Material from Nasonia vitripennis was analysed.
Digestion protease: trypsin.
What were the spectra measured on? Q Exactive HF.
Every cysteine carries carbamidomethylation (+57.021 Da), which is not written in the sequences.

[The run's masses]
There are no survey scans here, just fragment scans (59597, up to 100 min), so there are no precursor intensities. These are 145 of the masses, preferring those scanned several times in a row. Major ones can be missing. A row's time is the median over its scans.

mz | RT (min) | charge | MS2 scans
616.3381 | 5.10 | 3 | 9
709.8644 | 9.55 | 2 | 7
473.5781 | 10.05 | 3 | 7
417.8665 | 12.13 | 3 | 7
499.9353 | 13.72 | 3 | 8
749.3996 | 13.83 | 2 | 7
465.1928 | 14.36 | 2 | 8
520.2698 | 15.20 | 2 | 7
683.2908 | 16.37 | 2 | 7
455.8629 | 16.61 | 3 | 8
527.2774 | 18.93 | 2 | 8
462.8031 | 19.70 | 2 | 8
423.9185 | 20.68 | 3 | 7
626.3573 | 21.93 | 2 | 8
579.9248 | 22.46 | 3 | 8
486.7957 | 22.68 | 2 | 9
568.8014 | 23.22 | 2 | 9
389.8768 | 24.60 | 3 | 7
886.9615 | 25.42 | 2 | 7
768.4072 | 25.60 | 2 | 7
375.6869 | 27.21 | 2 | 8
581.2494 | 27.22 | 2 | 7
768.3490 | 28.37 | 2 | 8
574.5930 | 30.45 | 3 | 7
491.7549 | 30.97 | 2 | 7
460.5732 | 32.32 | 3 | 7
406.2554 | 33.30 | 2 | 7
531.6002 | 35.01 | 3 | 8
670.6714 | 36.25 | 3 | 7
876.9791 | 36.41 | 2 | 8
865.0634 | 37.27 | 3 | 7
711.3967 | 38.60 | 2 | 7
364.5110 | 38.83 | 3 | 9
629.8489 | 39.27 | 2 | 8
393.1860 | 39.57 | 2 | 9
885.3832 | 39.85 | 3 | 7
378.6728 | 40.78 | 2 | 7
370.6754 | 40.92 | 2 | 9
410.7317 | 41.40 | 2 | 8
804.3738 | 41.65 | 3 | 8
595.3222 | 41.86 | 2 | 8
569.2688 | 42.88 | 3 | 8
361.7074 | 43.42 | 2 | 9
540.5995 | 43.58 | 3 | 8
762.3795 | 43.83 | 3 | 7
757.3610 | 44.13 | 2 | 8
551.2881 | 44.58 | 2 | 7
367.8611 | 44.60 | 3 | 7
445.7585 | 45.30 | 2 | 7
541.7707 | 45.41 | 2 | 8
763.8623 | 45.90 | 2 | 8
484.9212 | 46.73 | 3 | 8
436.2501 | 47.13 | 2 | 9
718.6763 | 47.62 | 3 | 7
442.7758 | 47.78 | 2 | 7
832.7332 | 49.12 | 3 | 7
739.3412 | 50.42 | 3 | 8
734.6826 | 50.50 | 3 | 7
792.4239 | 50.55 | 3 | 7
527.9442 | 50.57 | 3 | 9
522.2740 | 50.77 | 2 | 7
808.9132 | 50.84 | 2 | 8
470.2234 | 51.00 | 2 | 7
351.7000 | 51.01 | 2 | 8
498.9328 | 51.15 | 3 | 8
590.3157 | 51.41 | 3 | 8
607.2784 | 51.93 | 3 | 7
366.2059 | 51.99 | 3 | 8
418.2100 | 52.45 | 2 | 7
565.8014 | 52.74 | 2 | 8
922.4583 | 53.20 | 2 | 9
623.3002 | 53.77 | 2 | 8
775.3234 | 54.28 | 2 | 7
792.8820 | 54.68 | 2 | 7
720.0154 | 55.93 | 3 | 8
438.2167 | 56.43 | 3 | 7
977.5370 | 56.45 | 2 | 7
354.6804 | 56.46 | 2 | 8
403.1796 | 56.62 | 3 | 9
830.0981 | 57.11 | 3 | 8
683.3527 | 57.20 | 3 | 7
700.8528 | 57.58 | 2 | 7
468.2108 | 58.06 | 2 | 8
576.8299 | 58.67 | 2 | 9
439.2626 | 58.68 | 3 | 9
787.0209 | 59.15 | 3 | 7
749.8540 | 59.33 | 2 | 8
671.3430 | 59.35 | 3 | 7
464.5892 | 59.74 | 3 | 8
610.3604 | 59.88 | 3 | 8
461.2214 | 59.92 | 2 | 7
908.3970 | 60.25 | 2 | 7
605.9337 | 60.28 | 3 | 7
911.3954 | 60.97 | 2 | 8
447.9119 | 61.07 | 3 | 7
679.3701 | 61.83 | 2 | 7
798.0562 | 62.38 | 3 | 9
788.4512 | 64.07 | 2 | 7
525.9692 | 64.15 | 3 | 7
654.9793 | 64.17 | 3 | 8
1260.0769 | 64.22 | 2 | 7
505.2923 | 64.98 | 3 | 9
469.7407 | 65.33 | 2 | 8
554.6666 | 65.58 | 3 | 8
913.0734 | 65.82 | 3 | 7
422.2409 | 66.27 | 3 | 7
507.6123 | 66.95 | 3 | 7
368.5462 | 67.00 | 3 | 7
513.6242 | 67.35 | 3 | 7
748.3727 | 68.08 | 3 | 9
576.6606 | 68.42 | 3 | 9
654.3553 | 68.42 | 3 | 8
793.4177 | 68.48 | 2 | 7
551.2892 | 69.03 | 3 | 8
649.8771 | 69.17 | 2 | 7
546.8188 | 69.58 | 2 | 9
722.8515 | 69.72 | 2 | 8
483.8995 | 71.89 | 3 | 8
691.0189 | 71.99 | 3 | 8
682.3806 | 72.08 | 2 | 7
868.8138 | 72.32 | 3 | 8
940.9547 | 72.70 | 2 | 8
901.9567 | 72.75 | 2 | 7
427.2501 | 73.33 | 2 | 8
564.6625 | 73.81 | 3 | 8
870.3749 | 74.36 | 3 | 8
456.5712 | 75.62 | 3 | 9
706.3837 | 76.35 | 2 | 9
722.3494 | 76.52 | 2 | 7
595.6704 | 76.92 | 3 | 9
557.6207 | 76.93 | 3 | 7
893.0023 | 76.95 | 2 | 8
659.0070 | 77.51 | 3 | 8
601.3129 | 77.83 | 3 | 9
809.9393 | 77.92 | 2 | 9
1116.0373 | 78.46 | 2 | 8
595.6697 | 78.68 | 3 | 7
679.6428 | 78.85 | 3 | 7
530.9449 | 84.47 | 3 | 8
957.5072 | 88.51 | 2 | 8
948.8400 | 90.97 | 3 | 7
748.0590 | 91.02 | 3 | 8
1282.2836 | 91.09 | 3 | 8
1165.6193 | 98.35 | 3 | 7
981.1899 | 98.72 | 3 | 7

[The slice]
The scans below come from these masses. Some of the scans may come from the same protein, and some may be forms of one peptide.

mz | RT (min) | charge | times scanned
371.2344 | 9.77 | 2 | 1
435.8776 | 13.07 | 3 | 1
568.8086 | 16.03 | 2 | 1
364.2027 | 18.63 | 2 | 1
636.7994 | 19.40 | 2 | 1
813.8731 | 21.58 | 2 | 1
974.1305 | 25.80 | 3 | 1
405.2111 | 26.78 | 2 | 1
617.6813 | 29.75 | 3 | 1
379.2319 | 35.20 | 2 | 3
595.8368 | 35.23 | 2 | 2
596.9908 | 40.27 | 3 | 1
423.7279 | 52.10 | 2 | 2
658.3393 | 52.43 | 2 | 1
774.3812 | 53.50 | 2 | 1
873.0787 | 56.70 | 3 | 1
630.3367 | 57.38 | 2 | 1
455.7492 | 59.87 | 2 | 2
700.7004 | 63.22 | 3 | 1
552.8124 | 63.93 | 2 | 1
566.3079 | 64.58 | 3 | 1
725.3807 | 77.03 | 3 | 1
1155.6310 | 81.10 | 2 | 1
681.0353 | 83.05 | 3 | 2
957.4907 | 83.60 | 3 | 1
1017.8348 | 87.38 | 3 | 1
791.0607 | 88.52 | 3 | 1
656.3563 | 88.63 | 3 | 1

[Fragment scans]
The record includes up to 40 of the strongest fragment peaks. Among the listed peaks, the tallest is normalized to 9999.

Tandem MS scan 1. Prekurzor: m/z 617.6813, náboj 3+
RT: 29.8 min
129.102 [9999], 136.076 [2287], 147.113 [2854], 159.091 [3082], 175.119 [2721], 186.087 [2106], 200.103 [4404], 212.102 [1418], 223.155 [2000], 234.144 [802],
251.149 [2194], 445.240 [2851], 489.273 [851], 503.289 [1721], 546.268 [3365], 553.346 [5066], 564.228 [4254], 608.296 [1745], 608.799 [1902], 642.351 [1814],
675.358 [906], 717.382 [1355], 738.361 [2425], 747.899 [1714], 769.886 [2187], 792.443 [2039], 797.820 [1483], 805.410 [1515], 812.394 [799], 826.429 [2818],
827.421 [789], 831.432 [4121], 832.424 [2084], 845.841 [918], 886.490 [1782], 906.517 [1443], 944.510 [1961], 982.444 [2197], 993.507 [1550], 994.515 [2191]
Proposed sequence: KINPNPNKINVDQSIR isolated at M+1
Confidence in the match: 0.90
Also possible: none
Interpreted peaks: y1 (175.119) | b8-NH3++ (445.240) | y4 (503.289) | y11++ (642.351) | y6 (717.382) | y13++ (747.899) | y7 (831.432) | b8 (906.517) | y8 (944.510)

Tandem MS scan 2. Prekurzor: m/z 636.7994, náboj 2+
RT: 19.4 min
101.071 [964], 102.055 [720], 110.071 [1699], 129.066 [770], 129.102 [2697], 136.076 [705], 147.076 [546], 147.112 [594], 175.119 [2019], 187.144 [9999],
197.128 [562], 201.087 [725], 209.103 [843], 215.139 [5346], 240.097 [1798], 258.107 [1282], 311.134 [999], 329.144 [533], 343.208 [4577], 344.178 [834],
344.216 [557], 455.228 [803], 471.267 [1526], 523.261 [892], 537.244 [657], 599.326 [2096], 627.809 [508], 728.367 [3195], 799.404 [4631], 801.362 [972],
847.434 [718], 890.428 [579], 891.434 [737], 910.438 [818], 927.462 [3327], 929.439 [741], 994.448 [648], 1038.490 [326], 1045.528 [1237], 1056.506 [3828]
Proposed sequence: ITEQTYQM[+15.9949]SR
Confidence in the match: 0.99
Also possible: none
Interpreted peaks: immonium Q (101.071) | immonium E (102.055) | immonium Y (136.076) | y1 (175.119) | a2 (187.144) | b2-H2O (197.128) | b2 (215.139) | b3 (344.178) | y4 (537.244) | y6 (801.362)
Probable second peptide in the scan: TLEQAEQQPAR, charge 2, m/z 635.82; its peaks: y3 (343.208) | y4 (471.267) | y5 (599.326) | y6 (728.367) | y7 (799.404) | y8 (927.462) | y9 (1056.506)

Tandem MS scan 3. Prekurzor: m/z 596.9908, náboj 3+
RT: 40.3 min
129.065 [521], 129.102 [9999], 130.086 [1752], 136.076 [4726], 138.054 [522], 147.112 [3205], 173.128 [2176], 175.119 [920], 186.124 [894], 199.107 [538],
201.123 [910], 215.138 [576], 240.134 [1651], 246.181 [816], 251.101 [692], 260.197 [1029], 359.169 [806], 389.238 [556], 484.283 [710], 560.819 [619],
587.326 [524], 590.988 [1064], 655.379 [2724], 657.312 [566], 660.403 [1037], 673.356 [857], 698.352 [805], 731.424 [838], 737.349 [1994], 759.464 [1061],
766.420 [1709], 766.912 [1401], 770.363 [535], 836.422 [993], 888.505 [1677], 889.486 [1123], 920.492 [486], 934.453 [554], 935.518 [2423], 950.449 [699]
Proposed sequence: EKGETDKIEVSDVIVK
Confidence in the match: 0.90
Also possible: none
Interpreted peaks: y1-H2O (129.102) | y1-NH3 (130.086) | y1 (147.112) | b2-H2O (240.134) | y2 (246.181) | prec-H2O+++ (590.988) | b12-H2O++ (657.312) | y6 (660.403) | y7 (759.464) | y14++ (766.420) | b7-H2O (770.363) | y8 (888.505)

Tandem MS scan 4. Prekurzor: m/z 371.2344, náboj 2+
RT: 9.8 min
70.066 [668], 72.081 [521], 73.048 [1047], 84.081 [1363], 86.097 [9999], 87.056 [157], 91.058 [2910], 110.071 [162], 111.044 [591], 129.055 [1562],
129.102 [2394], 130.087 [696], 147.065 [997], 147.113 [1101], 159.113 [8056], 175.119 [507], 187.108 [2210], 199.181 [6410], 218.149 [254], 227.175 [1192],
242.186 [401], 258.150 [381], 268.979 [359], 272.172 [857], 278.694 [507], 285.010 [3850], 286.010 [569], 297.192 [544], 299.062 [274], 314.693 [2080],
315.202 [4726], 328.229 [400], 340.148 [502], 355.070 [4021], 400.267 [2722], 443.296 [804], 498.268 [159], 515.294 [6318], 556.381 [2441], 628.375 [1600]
Proposed sequence: LLSVGPR
Confidence in the match: 0.80
Also possible: other (confidence 0.20)
Interpreted peaks: immonium P (70.066) | immonium V (72.081) | immonium L/I (86.097) | internal SV-CO (159.113) | y1 (175.119) | internal SV (187.108) | a2 (199.181) | b2 (227.175) | y5++ (258.150) | y2 (272.172) | y6++ (314.693) | y5-NH3 (498.268) | y5 (515.294) | y6 (628.375)

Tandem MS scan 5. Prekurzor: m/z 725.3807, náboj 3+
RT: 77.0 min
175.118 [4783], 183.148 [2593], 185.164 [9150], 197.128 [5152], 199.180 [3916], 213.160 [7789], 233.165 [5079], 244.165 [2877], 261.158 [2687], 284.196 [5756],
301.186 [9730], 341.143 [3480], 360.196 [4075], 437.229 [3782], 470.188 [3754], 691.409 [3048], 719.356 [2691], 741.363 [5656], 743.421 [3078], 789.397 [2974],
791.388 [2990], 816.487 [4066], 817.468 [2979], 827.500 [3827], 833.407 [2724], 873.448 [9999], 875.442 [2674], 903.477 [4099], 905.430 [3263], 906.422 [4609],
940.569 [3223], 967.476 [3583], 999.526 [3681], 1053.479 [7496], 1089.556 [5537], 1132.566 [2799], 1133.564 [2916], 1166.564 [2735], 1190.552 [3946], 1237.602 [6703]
Proposed sequence: IAPPQAIPPAGCPITPDGLMR isolated at M+2
Confidence in the match: 0.60
Also possible: other (confidence 0.40)
Interpreted peaks: y1 (175.118) | b7 (691.409) | y14++ (741.363) | y7 (789.397) | y9 (999.526)

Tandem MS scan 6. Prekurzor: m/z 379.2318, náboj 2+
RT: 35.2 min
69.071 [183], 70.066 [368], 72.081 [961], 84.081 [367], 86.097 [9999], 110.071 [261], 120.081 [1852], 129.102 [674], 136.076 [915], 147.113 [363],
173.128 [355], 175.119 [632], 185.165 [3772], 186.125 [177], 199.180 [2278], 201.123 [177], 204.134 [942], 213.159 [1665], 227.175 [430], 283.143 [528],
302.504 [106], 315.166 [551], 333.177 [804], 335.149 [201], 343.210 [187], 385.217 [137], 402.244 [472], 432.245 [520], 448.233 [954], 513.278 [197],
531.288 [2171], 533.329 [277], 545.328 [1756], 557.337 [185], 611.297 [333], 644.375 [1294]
Proposed sequence: ILEGAVR
Confidence in the match: 0.95
Also possible: none
Interpreted peaks: immonium V (72.081) | immonium L/I (86.097) | y1 (175.119) | a2 (199.180) | b2 (227.175) | y4-NH3 (385.217) | y4 (402.244) | y5-H2O (513.278) | y5 (531.288) | y6 (644.375)

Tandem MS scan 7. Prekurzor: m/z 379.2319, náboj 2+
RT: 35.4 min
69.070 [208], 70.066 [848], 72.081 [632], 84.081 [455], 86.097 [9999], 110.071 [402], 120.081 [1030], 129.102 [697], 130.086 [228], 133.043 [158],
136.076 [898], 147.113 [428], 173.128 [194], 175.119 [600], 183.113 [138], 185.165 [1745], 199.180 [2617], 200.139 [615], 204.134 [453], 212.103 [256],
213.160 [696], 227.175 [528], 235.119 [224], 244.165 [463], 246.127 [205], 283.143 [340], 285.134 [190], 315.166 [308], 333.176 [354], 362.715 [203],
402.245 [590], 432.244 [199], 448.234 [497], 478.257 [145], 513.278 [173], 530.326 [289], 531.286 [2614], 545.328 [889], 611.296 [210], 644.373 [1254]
Same precursor as scan 6 and at about the same time. Recurring here: scan 6's b2, y1, y4, y5 and y6.
Proposed sequence: ILEGAVR
Confidence in the match: 0.90
Also possible: none
Interpreted peaks: immonium V (72.081) | immonium L/I (86.097) | y1 (175.119) | a2 (199.180) | b2 (227.175) | y4 (402.245) | y5-H2O (513.278) | y5 (531.286) | y6 (644.373)

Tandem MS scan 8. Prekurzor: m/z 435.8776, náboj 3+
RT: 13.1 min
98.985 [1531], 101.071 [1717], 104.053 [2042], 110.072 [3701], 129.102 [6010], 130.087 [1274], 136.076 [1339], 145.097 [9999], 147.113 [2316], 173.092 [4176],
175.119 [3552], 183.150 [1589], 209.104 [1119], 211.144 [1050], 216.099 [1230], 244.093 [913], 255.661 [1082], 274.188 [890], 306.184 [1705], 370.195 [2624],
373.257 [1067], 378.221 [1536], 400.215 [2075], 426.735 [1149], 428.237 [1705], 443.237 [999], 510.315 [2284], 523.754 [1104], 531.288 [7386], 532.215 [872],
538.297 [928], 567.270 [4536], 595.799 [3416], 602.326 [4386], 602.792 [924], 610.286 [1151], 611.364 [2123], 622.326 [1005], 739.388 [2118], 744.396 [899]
Proposed sequence: TASSGYHAPTSAR
Confidence in the match: 0.99
Also possible: none
Interpreted peaks: immonium H (110.072) | immonium Y (136.076) | a2 (145.097) | b2 (173.092) | y1 (175.119) | internal HA (209.104) | y7++ (370.195) | y10++ (523.754) | y5 (531.288) | y11++ (567.270) | y6 (602.326) | y12++ (602.792) | y7 (739.388)

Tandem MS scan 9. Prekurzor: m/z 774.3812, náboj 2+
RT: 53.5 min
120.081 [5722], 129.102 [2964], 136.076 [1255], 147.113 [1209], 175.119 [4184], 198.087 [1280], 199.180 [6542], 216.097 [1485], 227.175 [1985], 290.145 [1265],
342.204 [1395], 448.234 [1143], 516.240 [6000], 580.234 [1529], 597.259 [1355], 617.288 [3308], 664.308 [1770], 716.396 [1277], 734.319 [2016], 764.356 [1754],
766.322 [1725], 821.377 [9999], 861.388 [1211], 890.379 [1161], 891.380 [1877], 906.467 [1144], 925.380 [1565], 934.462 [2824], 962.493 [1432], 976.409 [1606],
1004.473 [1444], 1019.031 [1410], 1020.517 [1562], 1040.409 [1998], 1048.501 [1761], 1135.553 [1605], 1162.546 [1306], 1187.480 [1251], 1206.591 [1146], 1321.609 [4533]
Proposed sequence: TGLNNNLGFTPEDR
Confidence in the match: 0.90
Also possible: none
Interpreted peaks: immonium F (120.081) | y1 (175.119) | y2 (290.145) | y4 (516.240) | b6-NH3 (597.259) | y5 (617.288) | y6 (764.356) | y7 (821.377) | y8 (934.462) | y9 (1048.501) | y10 (1162.546)
Probable second peptide in the scan: QSFFDNM[+15.9949]SECIR, charge 2, m/z 775.32; its peaks: b2 (216.097) | y3 (448.234) | y5 (664.308) | y7 (925.380) | y8 (1040.409) | y9 (1187.480)

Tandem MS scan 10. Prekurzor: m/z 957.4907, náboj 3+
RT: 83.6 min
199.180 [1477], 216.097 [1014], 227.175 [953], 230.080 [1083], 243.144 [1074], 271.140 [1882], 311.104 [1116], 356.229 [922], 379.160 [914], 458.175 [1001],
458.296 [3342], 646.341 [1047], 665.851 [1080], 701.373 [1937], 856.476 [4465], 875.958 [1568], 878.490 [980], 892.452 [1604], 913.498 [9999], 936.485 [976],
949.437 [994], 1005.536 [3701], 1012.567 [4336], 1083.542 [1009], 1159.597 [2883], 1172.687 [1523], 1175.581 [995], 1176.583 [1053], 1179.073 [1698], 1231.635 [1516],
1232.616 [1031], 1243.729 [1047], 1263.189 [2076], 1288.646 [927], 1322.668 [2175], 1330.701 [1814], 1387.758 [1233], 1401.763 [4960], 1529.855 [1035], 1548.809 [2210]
Proposed sequence: ILNGELDHLPEVAFYM[+15.9949]VGPIEEVAAK
Confidence in the match: 0.90
Also possible: none
Interpreted peaks: a2 (199.180) | b2 (227.175) | internal YM[+15.9949] (311.104) | internal FYM[+15.9949] (458.175) | y6 (646.341) | b12++ (665.851) | b13++ (701.373) | y8 (856.476) | b8 (892.452) | y9 (913.498) | b9 (1005.536) | y10 (1012.567) | y11 (1159.597) | b11 (1231.635) | y12 (1322.668) | b12 (1330.701) | b14 (1548.809)

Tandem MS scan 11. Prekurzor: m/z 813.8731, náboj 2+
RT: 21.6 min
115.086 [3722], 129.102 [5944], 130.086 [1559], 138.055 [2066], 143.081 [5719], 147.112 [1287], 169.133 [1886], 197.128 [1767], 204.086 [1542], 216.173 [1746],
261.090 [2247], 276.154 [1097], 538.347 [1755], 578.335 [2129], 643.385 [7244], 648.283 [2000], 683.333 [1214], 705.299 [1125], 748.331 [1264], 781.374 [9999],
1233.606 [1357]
Proposed sequence: no peptide assigned

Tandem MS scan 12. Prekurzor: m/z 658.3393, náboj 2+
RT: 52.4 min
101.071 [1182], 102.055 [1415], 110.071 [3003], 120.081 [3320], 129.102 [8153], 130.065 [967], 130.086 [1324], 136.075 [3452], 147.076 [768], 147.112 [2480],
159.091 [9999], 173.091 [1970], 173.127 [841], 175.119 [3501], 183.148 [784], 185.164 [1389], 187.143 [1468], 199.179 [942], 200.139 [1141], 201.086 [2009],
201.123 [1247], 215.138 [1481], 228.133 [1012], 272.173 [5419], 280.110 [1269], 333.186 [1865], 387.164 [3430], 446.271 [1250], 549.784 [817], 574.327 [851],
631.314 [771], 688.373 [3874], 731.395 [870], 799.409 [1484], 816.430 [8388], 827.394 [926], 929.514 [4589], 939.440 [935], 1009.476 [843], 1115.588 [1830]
Proposed sequence: AEWIQNQLSAR
Confidence in the match: 0.99
Also possible: none
Interpreted peaks: immonium Q (101.071) | immonium E (102.055) | immonium W (159.091) | a2 (173.091) | internal LS-CO (173.127) | y1 (175.119) | b2 (201.086) | internal LS (201.123) | y3 (333.186) | b3 (387.164) | y4 (446.271) | y9-NH3++ (549.784) | y5 (574.327) | y6 (688.373) | y7-NH3 (799.409) | y7 (816.430) | y8 (929.514) | y9 (1115.588)

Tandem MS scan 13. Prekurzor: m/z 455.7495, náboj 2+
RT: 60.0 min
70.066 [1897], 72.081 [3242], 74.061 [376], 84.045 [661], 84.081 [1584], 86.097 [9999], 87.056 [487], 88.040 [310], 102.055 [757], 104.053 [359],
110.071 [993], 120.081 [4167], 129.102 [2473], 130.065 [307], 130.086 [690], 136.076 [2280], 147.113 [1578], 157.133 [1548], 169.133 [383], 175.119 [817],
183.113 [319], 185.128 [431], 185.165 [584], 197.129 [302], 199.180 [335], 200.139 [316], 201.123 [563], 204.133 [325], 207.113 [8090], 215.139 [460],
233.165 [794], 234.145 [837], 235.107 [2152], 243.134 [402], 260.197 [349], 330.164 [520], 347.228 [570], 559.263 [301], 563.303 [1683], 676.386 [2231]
Proposed sequence: SFLSELSK
Confidence in the match: 0.99
Also possible: none
Interpreted peaks: immonium E-H2O (84.045) | immonium K-NH3 (84.081) | immonium L/I (86.097) | immonium E (102.055) | immonium F (120.081) | y1-H2O (129.102) | y1-NH3 (130.086) | y1 (147.113) | internal LS-H2O (183.113) | internal LS (201.123) | a2 (207.113) | internal EL-CO (215.139) | y2 (234.145) | b2 (235.107) | internal EL (243.134) | internal LSE (330.164) | y3 (347.228) | y5 (563.303) | y6 (676.386)

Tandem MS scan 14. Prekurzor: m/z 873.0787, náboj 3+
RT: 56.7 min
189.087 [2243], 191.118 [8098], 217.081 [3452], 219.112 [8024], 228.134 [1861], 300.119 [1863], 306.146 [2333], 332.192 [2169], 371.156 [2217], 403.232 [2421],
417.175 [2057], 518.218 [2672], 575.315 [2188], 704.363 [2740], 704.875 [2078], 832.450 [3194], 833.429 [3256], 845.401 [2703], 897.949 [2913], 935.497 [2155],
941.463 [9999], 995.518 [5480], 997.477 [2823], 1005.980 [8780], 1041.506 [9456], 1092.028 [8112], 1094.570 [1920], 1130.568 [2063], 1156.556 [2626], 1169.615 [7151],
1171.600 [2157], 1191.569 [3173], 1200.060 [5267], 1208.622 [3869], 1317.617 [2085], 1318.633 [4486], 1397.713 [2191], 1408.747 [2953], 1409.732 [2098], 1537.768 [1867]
Proposed sequence: FASETAESEQESLNVYKEATANAK
Confidence in the match: 0.99
Also possible: none
Interpreted peaks: internal SE-CO (189.087) | a2 (191.118) | internal SE (217.081) | b2 (219.112) | internal LN (228.134) | b3 (306.146) | y3 (332.192) | y4 (403.232) | b4-H2O (417.175) | b5-H2O (518.218) | y6 (575.315) | y7 (704.363) | y13++ (704.875) | y8 (832.450) | y15++ (833.429) | y16++ (897.949) | y17++ (941.463) | y9 (995.518) | y18-NH3++ (997.477) | y18++ (1005.980) | y19++ (1041.506) | y20++ (1092.028) | y10 (1094.570) | y21++ (1156.556) | y22-NH3++ (1191.569) | y22++ (1200.060) | y11 (1208.622) | y13 (1408.747) | y14 (1537.768)

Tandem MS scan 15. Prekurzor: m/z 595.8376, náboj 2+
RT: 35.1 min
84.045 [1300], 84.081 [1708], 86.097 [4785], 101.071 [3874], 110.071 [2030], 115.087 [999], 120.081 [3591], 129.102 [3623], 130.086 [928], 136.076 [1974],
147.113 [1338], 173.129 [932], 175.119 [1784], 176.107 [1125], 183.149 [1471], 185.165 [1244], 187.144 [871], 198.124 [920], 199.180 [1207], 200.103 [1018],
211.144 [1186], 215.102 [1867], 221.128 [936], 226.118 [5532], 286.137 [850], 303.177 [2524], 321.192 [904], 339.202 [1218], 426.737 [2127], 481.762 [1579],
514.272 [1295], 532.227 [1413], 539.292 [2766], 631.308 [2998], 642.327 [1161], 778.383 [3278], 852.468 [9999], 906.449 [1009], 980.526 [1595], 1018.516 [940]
Proposed sequence: IPQPLQGGPQR
Confidence in the match: 0.99
Also possible: none
Interpreted peaks: immonium Q-NH3 (84.045) | immonium L/I (86.097) | immonium Q (101.071) | y1 (175.119) | a2 (183.149) | internal PQ-CO (198.124) | b2 (211.144) | internal PQ (226.118) | y2 (303.177) | b3-H2O (321.192) | b3 (339.202) | y8++ (426.737) | y5 (514.272) | y10++ (539.292) | y6 (642.327) | y8 (852.468) | y9 (980.526)

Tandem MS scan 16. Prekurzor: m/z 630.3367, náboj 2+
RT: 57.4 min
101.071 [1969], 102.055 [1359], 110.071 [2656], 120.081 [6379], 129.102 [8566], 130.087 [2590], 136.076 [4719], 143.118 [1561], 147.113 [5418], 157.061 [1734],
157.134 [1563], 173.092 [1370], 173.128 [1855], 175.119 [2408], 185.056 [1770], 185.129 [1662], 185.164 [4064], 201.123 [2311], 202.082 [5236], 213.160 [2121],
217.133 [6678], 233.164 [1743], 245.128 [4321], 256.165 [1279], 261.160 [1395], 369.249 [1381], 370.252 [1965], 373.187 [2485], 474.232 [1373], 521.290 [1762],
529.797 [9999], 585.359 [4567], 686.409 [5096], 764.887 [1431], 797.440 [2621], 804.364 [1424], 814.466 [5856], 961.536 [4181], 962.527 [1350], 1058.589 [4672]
Proposed sequence: SNPFQTPELVK
Confidence in the match: 0.99
Also possible: none
Interpreted peaks: immonium Q (101.071) | immonium E (102.055) | immonium F (120.081) | y1-H2O (129.102) | y1-NH3 (130.087) | y1 (147.113) | b2-NH3 (185.056) | internal LV-CO (185.164) | b2 (202.082) | internal LV (213.160) | internal PF-CO (217.133) | internal PF (245.128) | internal PFQ (373.187) | internal PFQT (474.232) | y9++ (529.797) | y5 (585.359) | y6 (686.409) | y7-NH3 (797.440) | y7 (814.466) | y8 (961.536) | y9 (1058.589)

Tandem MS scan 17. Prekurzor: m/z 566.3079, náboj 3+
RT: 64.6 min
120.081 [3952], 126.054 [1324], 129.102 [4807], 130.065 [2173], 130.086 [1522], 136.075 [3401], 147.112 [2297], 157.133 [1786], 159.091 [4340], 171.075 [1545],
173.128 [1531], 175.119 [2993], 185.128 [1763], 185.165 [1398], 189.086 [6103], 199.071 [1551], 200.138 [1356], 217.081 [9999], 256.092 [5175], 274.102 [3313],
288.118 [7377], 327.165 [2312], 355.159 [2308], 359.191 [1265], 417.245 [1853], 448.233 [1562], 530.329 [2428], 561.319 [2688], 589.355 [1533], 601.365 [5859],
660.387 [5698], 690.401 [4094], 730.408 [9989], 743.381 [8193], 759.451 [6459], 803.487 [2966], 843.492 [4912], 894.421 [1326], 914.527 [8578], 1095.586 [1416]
Proposed sequence: GSLDTKEYLTSELLK
Confidence in the match: 0.90
Also possible: none
Interpreted peaks: y1-H2O (129.102) | y1-NH3 (130.086) | immonium Y (136.075) | y1 (147.112) | b4-H2O (355.159) | y5 (589.355) | y6 (690.401) | y7 (803.487) | b8 (894.421) | y9 (1095.586)
Probable second peptide in the scan: SEALEALIER, charge 2, m/z 565.81; its peaks: y1 (175.119) | b2 (217.081) | b3 (288.118) | y3 (417.245) | y4 (530.329) | y5 (601.365) | y6 (730.408) | y7 (843.492) | y8 (914.527)

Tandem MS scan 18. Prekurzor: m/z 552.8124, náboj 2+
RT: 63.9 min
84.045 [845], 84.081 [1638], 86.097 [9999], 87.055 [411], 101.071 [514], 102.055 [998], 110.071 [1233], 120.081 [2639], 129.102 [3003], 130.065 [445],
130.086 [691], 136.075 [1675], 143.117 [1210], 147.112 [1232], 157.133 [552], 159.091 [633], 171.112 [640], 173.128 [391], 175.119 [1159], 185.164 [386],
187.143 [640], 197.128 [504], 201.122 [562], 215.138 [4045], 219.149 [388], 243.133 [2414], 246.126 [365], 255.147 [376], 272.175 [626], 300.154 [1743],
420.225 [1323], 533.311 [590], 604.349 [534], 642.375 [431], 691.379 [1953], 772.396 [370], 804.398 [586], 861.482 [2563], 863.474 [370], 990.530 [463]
Proposed sequence: LEGLSAICLK isolated at M+1
Confidence in the match: 0.99
Also possible: none
Interpreted peaks: immonium E-H2O (84.045) | immonium K-NH3 (84.081) | immonium L/I (86.097) | immonium E (102.055) | y1-H2O (129.102) | y1-NH3 (130.086) | internal GL-CO (143.117) | y1 (147.112) | internal GL (171.112) | internal LS-CO (173.128) | internal LS (201.122) | a2 (215.138) | b2 (243.133) | b3 (300.154) | y3 (420.225) | y4 (533.311) | y5 (604.349) | y6 (691.379) | y8 (861.482) | y9 (990.530)

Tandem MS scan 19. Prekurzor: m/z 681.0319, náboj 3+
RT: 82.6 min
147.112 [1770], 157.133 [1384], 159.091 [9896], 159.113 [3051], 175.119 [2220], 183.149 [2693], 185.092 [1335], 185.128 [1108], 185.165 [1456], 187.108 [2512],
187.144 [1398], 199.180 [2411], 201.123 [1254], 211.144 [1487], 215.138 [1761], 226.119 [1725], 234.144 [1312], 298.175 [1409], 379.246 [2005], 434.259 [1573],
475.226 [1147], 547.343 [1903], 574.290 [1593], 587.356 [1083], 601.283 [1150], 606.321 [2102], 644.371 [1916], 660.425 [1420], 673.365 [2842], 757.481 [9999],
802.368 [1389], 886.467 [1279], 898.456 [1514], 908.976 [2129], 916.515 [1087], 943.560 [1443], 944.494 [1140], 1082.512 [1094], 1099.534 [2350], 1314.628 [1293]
Proposed sequence: QTIVNMANLGLNVVVEGNR
Confidence in the match: 0.90
Also possible: none
Interpreted peaks: y1 (175.119) | y4 (475.226) | y5 (574.290) | y6 (673.365) | y8 (886.467)

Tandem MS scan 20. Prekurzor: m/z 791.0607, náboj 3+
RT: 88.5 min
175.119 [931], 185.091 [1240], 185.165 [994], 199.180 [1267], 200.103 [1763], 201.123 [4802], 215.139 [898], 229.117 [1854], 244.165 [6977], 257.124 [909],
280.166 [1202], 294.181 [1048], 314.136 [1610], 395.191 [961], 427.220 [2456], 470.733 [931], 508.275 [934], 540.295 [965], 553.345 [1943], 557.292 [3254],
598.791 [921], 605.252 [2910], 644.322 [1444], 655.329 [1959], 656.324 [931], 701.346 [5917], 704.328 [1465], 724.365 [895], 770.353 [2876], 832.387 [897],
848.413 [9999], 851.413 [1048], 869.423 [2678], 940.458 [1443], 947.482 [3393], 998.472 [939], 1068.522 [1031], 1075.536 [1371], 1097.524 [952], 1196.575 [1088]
Proposed sequence: DLPSIELDDVAQQVFGSPTDPK
Confidence in the match: 0.99
Also possible: none
Interpreted peaks: internal PS (185.091) | internal AQ (200.103) | a2 (201.123) | b2 (229.117) | y2 (244.165) | internal QQ (257.124) | internal PTD (314.136) | b4-H2O (395.191) | internal PSIE (427.220) | b5-H2O (508.275) | y5 (557.292) | y6 (644.322) | b6 (655.329) | y7 (701.346) | y8 (848.413) | y9 (947.482) | b9 (998.472) | y10 (1075.536) | b10 (1097.524)

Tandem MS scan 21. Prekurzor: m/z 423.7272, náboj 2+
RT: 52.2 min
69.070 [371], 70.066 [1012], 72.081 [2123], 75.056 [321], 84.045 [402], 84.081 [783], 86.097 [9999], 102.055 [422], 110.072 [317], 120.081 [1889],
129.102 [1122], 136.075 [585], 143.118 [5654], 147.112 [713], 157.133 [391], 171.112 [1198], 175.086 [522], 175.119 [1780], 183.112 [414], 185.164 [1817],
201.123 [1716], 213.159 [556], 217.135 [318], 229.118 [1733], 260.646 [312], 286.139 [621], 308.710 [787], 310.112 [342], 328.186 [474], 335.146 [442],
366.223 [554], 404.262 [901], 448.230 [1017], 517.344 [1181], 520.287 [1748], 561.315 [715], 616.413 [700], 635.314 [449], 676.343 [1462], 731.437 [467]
Proposed sequence: GIDLLCR
Confidence in the match: 0.99
Also possible: none
Interpreted peaks: immonium L/I (86.097) | a2 (143.118) | b2 (171.112) | y1 (175.119) | internal ID-CO (201.123) | internal ID (229.118) | b3 (286.139) | y2 (335.146) | y3 (448.230) | y4 (561.315) | y5 (676.343)

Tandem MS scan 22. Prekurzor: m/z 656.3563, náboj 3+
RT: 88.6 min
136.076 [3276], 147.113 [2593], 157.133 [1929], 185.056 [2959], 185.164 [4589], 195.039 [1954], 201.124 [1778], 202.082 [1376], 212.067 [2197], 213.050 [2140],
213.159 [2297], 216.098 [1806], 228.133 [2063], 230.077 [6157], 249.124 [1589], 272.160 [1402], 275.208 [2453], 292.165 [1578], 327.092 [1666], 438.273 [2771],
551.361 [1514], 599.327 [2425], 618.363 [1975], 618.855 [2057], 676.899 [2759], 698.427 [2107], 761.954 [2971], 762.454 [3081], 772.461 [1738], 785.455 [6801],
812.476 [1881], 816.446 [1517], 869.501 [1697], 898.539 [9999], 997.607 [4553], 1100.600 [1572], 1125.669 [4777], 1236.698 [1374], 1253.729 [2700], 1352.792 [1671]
Proposed sequence: DNNTGLVQQVLSFLYKK
Confidence in the match: 0.99
Also possible: none
Interpreted peaks: immonium Y (136.076) | y1 (147.113) | internal LV-CO (185.164) | internal LS (201.124) | a2 (202.082) | b2-H2O (212.067) | b2-NH3 (213.050) | internal LV (213.159) | internal NT (216.098) | internal VQ (228.133) | b2 (230.077) | internal TGL (272.160) | y2 (275.208) | internal YK (292.165) | b3-NH3 (327.092) | y3 (438.273) | y10-H2O++ (618.363) | y10-NH3++ (618.855) | y11++ (676.899) | y5 (698.427) | y13++ (761.954) | y13++ 13C (762.454) | y6 (785.455) | y14++ (812.476) | y15++ (869.501) | y7 (898.539) | y8 (997.607) | y9 (1125.669) | y10-NH3 (1236.698) | y10 (1253.729) | y11 (1352.792)

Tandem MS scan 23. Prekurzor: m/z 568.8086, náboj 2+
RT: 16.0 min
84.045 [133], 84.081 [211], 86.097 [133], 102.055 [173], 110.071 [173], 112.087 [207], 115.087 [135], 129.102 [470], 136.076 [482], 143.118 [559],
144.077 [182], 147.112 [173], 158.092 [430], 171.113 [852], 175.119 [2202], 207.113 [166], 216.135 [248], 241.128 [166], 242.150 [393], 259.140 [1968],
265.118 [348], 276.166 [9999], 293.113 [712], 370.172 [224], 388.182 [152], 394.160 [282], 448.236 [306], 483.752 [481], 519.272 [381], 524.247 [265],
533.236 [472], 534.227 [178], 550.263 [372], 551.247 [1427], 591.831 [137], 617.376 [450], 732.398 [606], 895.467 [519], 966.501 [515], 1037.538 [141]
Proposed sequence: VAAYDTVNKR
Confidence in the match: 0.99
Also possible: none
Interpreted peaks: immonium K-NH3 (84.081) | immonium R-NH3 (112.087) | immonium Y (136.076) | a2 (143.118) | y1-NH3 (158.092) | b2 (171.113) | y1 (175.119) | b3 (242.150) | y7++ (448.236) | y8++ (483.752) | y9++ (519.272) | y5 (617.376) | y6 (732.398) | y7 (895.467) | y8 (966.501) | y9 (1037.538)

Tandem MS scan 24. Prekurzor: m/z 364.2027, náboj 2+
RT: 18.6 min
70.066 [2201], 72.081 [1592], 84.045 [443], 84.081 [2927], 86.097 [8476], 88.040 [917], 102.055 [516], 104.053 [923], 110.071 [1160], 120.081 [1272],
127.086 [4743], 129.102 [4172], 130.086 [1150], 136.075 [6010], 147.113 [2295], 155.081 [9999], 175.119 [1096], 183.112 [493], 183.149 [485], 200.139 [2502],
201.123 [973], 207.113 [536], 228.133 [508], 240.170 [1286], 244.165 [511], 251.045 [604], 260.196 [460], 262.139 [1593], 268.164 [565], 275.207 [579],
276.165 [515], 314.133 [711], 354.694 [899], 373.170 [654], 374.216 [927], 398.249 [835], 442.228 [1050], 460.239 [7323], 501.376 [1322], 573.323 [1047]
Proposed sequence: GPIPTDK
Confidence in the match: 0.40
Also possible: other (confidence 0.60)
Interpreted peaks: immonium P (70.066) | immonium K-NH3 (84.081) | immonium L/I (86.097) | immonium D (88.040) | a2 (127.086) | y1-H2O (129.102) | y1-NH3 (130.086) | y1 (147.113) | b2 (155.081) | a3 (240.170) | y2 (262.139) | b3 (268.164) | internal PTD (314.133) | y4-H2O (442.228) | y4 (460.239) | y5 (573.323)

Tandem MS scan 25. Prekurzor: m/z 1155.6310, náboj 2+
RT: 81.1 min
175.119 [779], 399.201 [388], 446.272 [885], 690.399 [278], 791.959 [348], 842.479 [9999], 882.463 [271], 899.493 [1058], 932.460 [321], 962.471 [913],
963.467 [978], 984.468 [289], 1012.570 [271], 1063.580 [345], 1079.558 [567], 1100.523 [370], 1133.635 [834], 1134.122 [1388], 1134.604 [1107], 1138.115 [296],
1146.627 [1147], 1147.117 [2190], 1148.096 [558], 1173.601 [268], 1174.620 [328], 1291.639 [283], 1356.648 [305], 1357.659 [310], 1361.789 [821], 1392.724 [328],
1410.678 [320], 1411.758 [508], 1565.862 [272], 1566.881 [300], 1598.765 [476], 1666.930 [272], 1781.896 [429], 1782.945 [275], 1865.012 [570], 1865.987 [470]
Proposed sequence: GQNVLDTGFPIRIPVGAETLGR
Confidence in the match: 0.90
Also possible: none
Interpreted peaks: y1 (175.119) | b4 (399.201) | y4 (446.272) | y15++ (791.959) | y16++ (842.479) | y9-NH3 (882.463) | y9 (899.493) | b9 (932.460) | y10 (1012.570) | prec-H2O++ (1146.627) | prec-NH3++ (1147.117) | y13-NH3 (1361.789) | b13 (1411.758) | y15-NH3 (1565.862) | y16-NH3 (1666.930) | b18 (1865.012)

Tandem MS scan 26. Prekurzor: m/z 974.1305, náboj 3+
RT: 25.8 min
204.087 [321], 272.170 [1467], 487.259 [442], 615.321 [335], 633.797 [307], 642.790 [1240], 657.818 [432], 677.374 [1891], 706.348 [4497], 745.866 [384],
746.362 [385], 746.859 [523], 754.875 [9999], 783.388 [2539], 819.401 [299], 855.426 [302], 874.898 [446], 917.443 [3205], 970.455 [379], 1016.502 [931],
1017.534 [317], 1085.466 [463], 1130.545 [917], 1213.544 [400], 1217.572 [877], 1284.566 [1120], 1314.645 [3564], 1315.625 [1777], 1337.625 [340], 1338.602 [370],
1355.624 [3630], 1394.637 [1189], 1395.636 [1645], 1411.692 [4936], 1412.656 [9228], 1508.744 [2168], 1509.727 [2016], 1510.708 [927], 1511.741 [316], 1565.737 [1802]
Proposed sequence: KALGQNDQDDQAAGPPPSNVSNTQSQPR
Confidence in the match: 0.99
Also possible: none
Interpreted peaks: y2 (272.170) | y4 (487.259) | y5 (615.321) | b12-H2O++ (633.797) | b12++ (642.790) | y12++ (657.818) | y13++ (706.348) | y14-H2O++ (745.866) | y14-NH3++ (746.362) | y14-NH3++ 13C (746.859) | y14++ (754.875) | y15++ (783.388) | b8 (855.426) | y8 (917.443) | b9 (970.455) | y9 (1016.502) | b10 (1085.466) | y10 (1130.545) | b11 (1213.544) | y11 (1217.572) | b12 (1284.566) | y12 (1314.645) | b13-H2O (1337.625) | b13-NH3 (1338.602) | b13 (1355.624) | b14-H2O (1394.637) | b14-NH3 (1395.636) | y13 (1411.692) | b14 (1412.656) | y14 (1508.744) | y15 (1565.737)

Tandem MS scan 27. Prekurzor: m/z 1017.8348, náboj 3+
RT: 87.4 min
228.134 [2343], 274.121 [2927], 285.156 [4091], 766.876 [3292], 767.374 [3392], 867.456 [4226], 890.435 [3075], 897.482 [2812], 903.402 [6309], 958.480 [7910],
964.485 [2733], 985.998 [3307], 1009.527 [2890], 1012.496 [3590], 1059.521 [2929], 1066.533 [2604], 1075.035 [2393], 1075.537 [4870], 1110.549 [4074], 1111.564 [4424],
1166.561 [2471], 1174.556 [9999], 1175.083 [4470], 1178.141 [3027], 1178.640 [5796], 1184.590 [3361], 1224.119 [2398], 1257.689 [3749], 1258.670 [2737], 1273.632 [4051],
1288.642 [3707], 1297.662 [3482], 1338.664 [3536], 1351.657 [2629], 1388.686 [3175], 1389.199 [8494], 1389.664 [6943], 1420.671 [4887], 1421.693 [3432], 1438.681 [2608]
Proposed sequence: EIHKEFDLPFFEVFVDTPLNVCEAR
Confidence in the match: 0.90
Also possible: none
Interpreted peaks: b12++ (766.876) | b6-NH3 (767.374) | y8 (958.480) | b8 (1012.496) | y9 (1059.521) | y10 (1174.556) | y11 (1273.632) | y12 (1420.671)

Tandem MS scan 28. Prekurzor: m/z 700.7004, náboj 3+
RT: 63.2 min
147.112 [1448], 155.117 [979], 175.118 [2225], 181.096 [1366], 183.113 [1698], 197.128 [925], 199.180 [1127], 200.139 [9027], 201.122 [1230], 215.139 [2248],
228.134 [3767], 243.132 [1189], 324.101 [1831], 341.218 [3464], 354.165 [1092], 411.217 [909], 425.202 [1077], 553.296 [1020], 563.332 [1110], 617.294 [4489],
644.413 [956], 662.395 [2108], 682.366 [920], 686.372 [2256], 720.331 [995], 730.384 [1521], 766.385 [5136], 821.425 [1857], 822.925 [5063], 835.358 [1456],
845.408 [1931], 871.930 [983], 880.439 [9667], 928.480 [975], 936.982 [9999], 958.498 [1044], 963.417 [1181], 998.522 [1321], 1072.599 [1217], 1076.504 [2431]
Proposed sequence: NLLDLCGGNIDRDLKVER
Confidence in the match: 0.90
Also possible: none
Interpreted peaks: y1 (175.118) | a2 (200.139) | b2 (228.134) | b3 (341.218) | y5 (644.413) | y12++ (686.372) | b13-NH3++ (720.331) | y13++ (766.385) | y14++ (822.925) | y15-NH3++ (871.930) | y15++ (880.439) | y16++ (936.982)

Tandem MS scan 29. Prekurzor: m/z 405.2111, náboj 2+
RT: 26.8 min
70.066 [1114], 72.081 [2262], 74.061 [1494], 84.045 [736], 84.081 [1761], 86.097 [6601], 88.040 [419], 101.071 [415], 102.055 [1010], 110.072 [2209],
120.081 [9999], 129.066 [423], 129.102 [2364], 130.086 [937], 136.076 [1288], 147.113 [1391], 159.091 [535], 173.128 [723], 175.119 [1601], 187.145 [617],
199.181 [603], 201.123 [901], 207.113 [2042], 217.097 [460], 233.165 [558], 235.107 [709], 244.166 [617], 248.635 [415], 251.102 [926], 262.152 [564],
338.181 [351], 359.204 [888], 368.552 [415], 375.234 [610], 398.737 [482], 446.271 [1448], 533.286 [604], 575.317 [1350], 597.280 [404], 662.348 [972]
Proposed sequence: FSEALSR
Confidence in the match: 0.99
Also possible: none
Interpreted peaks: immonium E-H2O (84.045) | immonium L/I (86.097) | immonium E (102.055) | immonium F (120.081) | internal LS-CO (173.128) | y1 (175.119) | internal LS (201.123) | a2 (207.113) | b2-H2O (217.097) | b2 (235.107) | y2 (262.152) | y3 (375.234) | y4 (446.271) | y5 (575.317) | y6 (662.348)

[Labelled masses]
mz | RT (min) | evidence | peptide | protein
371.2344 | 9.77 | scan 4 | LLSVGPR (uncertain) | Activating molecule in BECN1-regulated autophagy protein 1 (A0A7M7HD74), if the peptide is right
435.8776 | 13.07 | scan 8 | TASSGYHAPTSAR | Protein ROP (A0A7M7LJ98)
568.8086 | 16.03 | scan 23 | VAAYDTVNKR | Uncharacterized protein (A0A7M7M7Q0)
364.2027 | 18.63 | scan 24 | GPIPTDK (only a guess) | ATP synthase subunit beta (A0A7M6UFJ1), if the peptide is right
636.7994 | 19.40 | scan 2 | ITEQTYQM[+15.9949]SR | Protein ROP (A0A7M7LJ98)
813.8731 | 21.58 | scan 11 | unassigned | -
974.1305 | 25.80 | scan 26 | KALGQNDQDDQAAGPPPSNVSNTQSQPR | COP9 signalosome complex subunit 3 (A0A7M7GA42)
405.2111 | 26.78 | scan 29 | FSEALSR | COP9 signalosome complex subunit 3 (A0A7M7GA42)
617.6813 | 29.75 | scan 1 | KINPNPNKINVDQSIR isolated at M+1 | Constitutive coactivator of PPAR-gamma-like protein 1 homolog (A0A7M7R2X9)
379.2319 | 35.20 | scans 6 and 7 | ILEGAVR | Activating molecule in BECN1-regulated autophagy protein 1 (A0A7M7HD74)
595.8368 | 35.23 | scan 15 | IPQPLQGGPQR | Constitutive coactivator of PPAR-gamma-like protein 1 homolog (A0A7M7R2X9)
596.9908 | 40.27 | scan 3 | EKGETDKIEVSDVIVK | Constitutive coactivator of PPAR-gamma-like protein 1 homolog (A0A7M7R2X9)
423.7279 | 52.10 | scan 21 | GIDLLCR | COP9 signalosome complex subunit 3 (A0A7M7GA42)
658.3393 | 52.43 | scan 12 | AEWIQNQLSAR | Constitutive coactivator of PPAR-gamma-like protein 1 homolog (A0A7M7R2X9)
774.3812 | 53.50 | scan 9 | TGLNNNLGFTPEDR | Uncharacterized protein (A0A7M7M7Q0)
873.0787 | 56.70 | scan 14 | FASETAESEQESLNVYKEATANAK | Constitutive coactivator of PPAR-gamma-like protein 1 homolog (A0A7M7R2X9)
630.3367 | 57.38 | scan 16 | SNPFQTPELVK | Constitutive coactivator of PPAR-gamma-like protein 1 homolog (A0A7M7R2X9)
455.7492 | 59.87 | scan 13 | SFLSELSK | Protein ROP (A0A7M7LJ98)
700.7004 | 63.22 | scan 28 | NLLDLCGGNIDRDLKVER | Constitutive coactivator of PPAR-gamma-like protein 1 homolog (A0A7M7R2X9)
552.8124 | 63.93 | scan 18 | LEGLSAICLK isolated at M+1 | Uncharacterized protein (A0A7M7M7Q0)
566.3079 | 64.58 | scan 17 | GSLDTKEYLTSELLK | Constitutive coactivator of PPAR-gamma-like protein 1 homolog (A0A7M7R2X9)
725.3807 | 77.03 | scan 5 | IAPPQAIPPAGCPITPDGLMR isolated at M+2 (uncertain) | Constitutive coactivator of PPAR-gamma-like protein 1 homolog (A0A7M7R2X9), if the peptide is right
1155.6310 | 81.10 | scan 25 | GQNVLDTGFPIRIPVGAETLGR | ATP synthase subunit beta (A0A7M6UFJ1)
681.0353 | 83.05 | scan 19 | QTIVNMANLGLNVVVEGNR | Protein ROP (A0A7M7LJ98)
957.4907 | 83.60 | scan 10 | ILNGELDHLPEVAFYM[+15.9949]VGPIEEVAAK | ATP synthase subunit beta (A0A7M6UFJ1)
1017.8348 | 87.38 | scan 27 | EIHKEFDLPFFEVFVDTPLNVCEAR | Uncharacterized protein (A0A7M7M7Q0)
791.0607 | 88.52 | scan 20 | DLPSIELDDVAQQVFGSPTDPK | Constitutive coactivator of PPAR-gamma-like protein 1 homolog (A0A7M7R2X9)
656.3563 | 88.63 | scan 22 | DNNTGLVQQVLSFLYKK | COP9 signalosome complex subunit 3 (A0A7M7GA42)

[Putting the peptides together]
- Scans 1, 3, 12, 14, 15, 16, 17, 20 and 28: 9 peptides of Constitutive coactivator of PPAR-gamma-like protein 1 homolog (A0A7M7R2X9). These scans cover residues 112-122, 215-229, 261-276, 284-305, 365-388, 544-559, 566-576, 735-752 and 844-854 of its 984 residues. Scan 5 may belong here too.
- Scans 2, 8, 13 and 19: 4 peptides of Protein ROP (100119538, A0A7M7LJ98). These scans cover residues 439-457, 469-478, 507-519 and 578-585 of its 591 residues.
- Scans 9, 18, 23 and 27: 4 peptides of Uncharacterized protein (100115439, A0A7M7M7Q0). These scans cover residues 146-159, 197-221, 376-385 and 623-632 of its 686 residues.
- Scans 10 and 25: 2 peptides of ATP synthase subunit beta (A0A7M6UFJ1). These scans cover residues 113-134 and 485-510 of its 517 residues. Scan 24 may belong here too.
- Scans 21, 22, 26 and 29: 4 peptides of COP9 signalosome complex subunit 3 (100121410, A0A7M7GA42). These scans cover residues 31-37, 125-131, 291-307 and 408-435 of its 441 residues.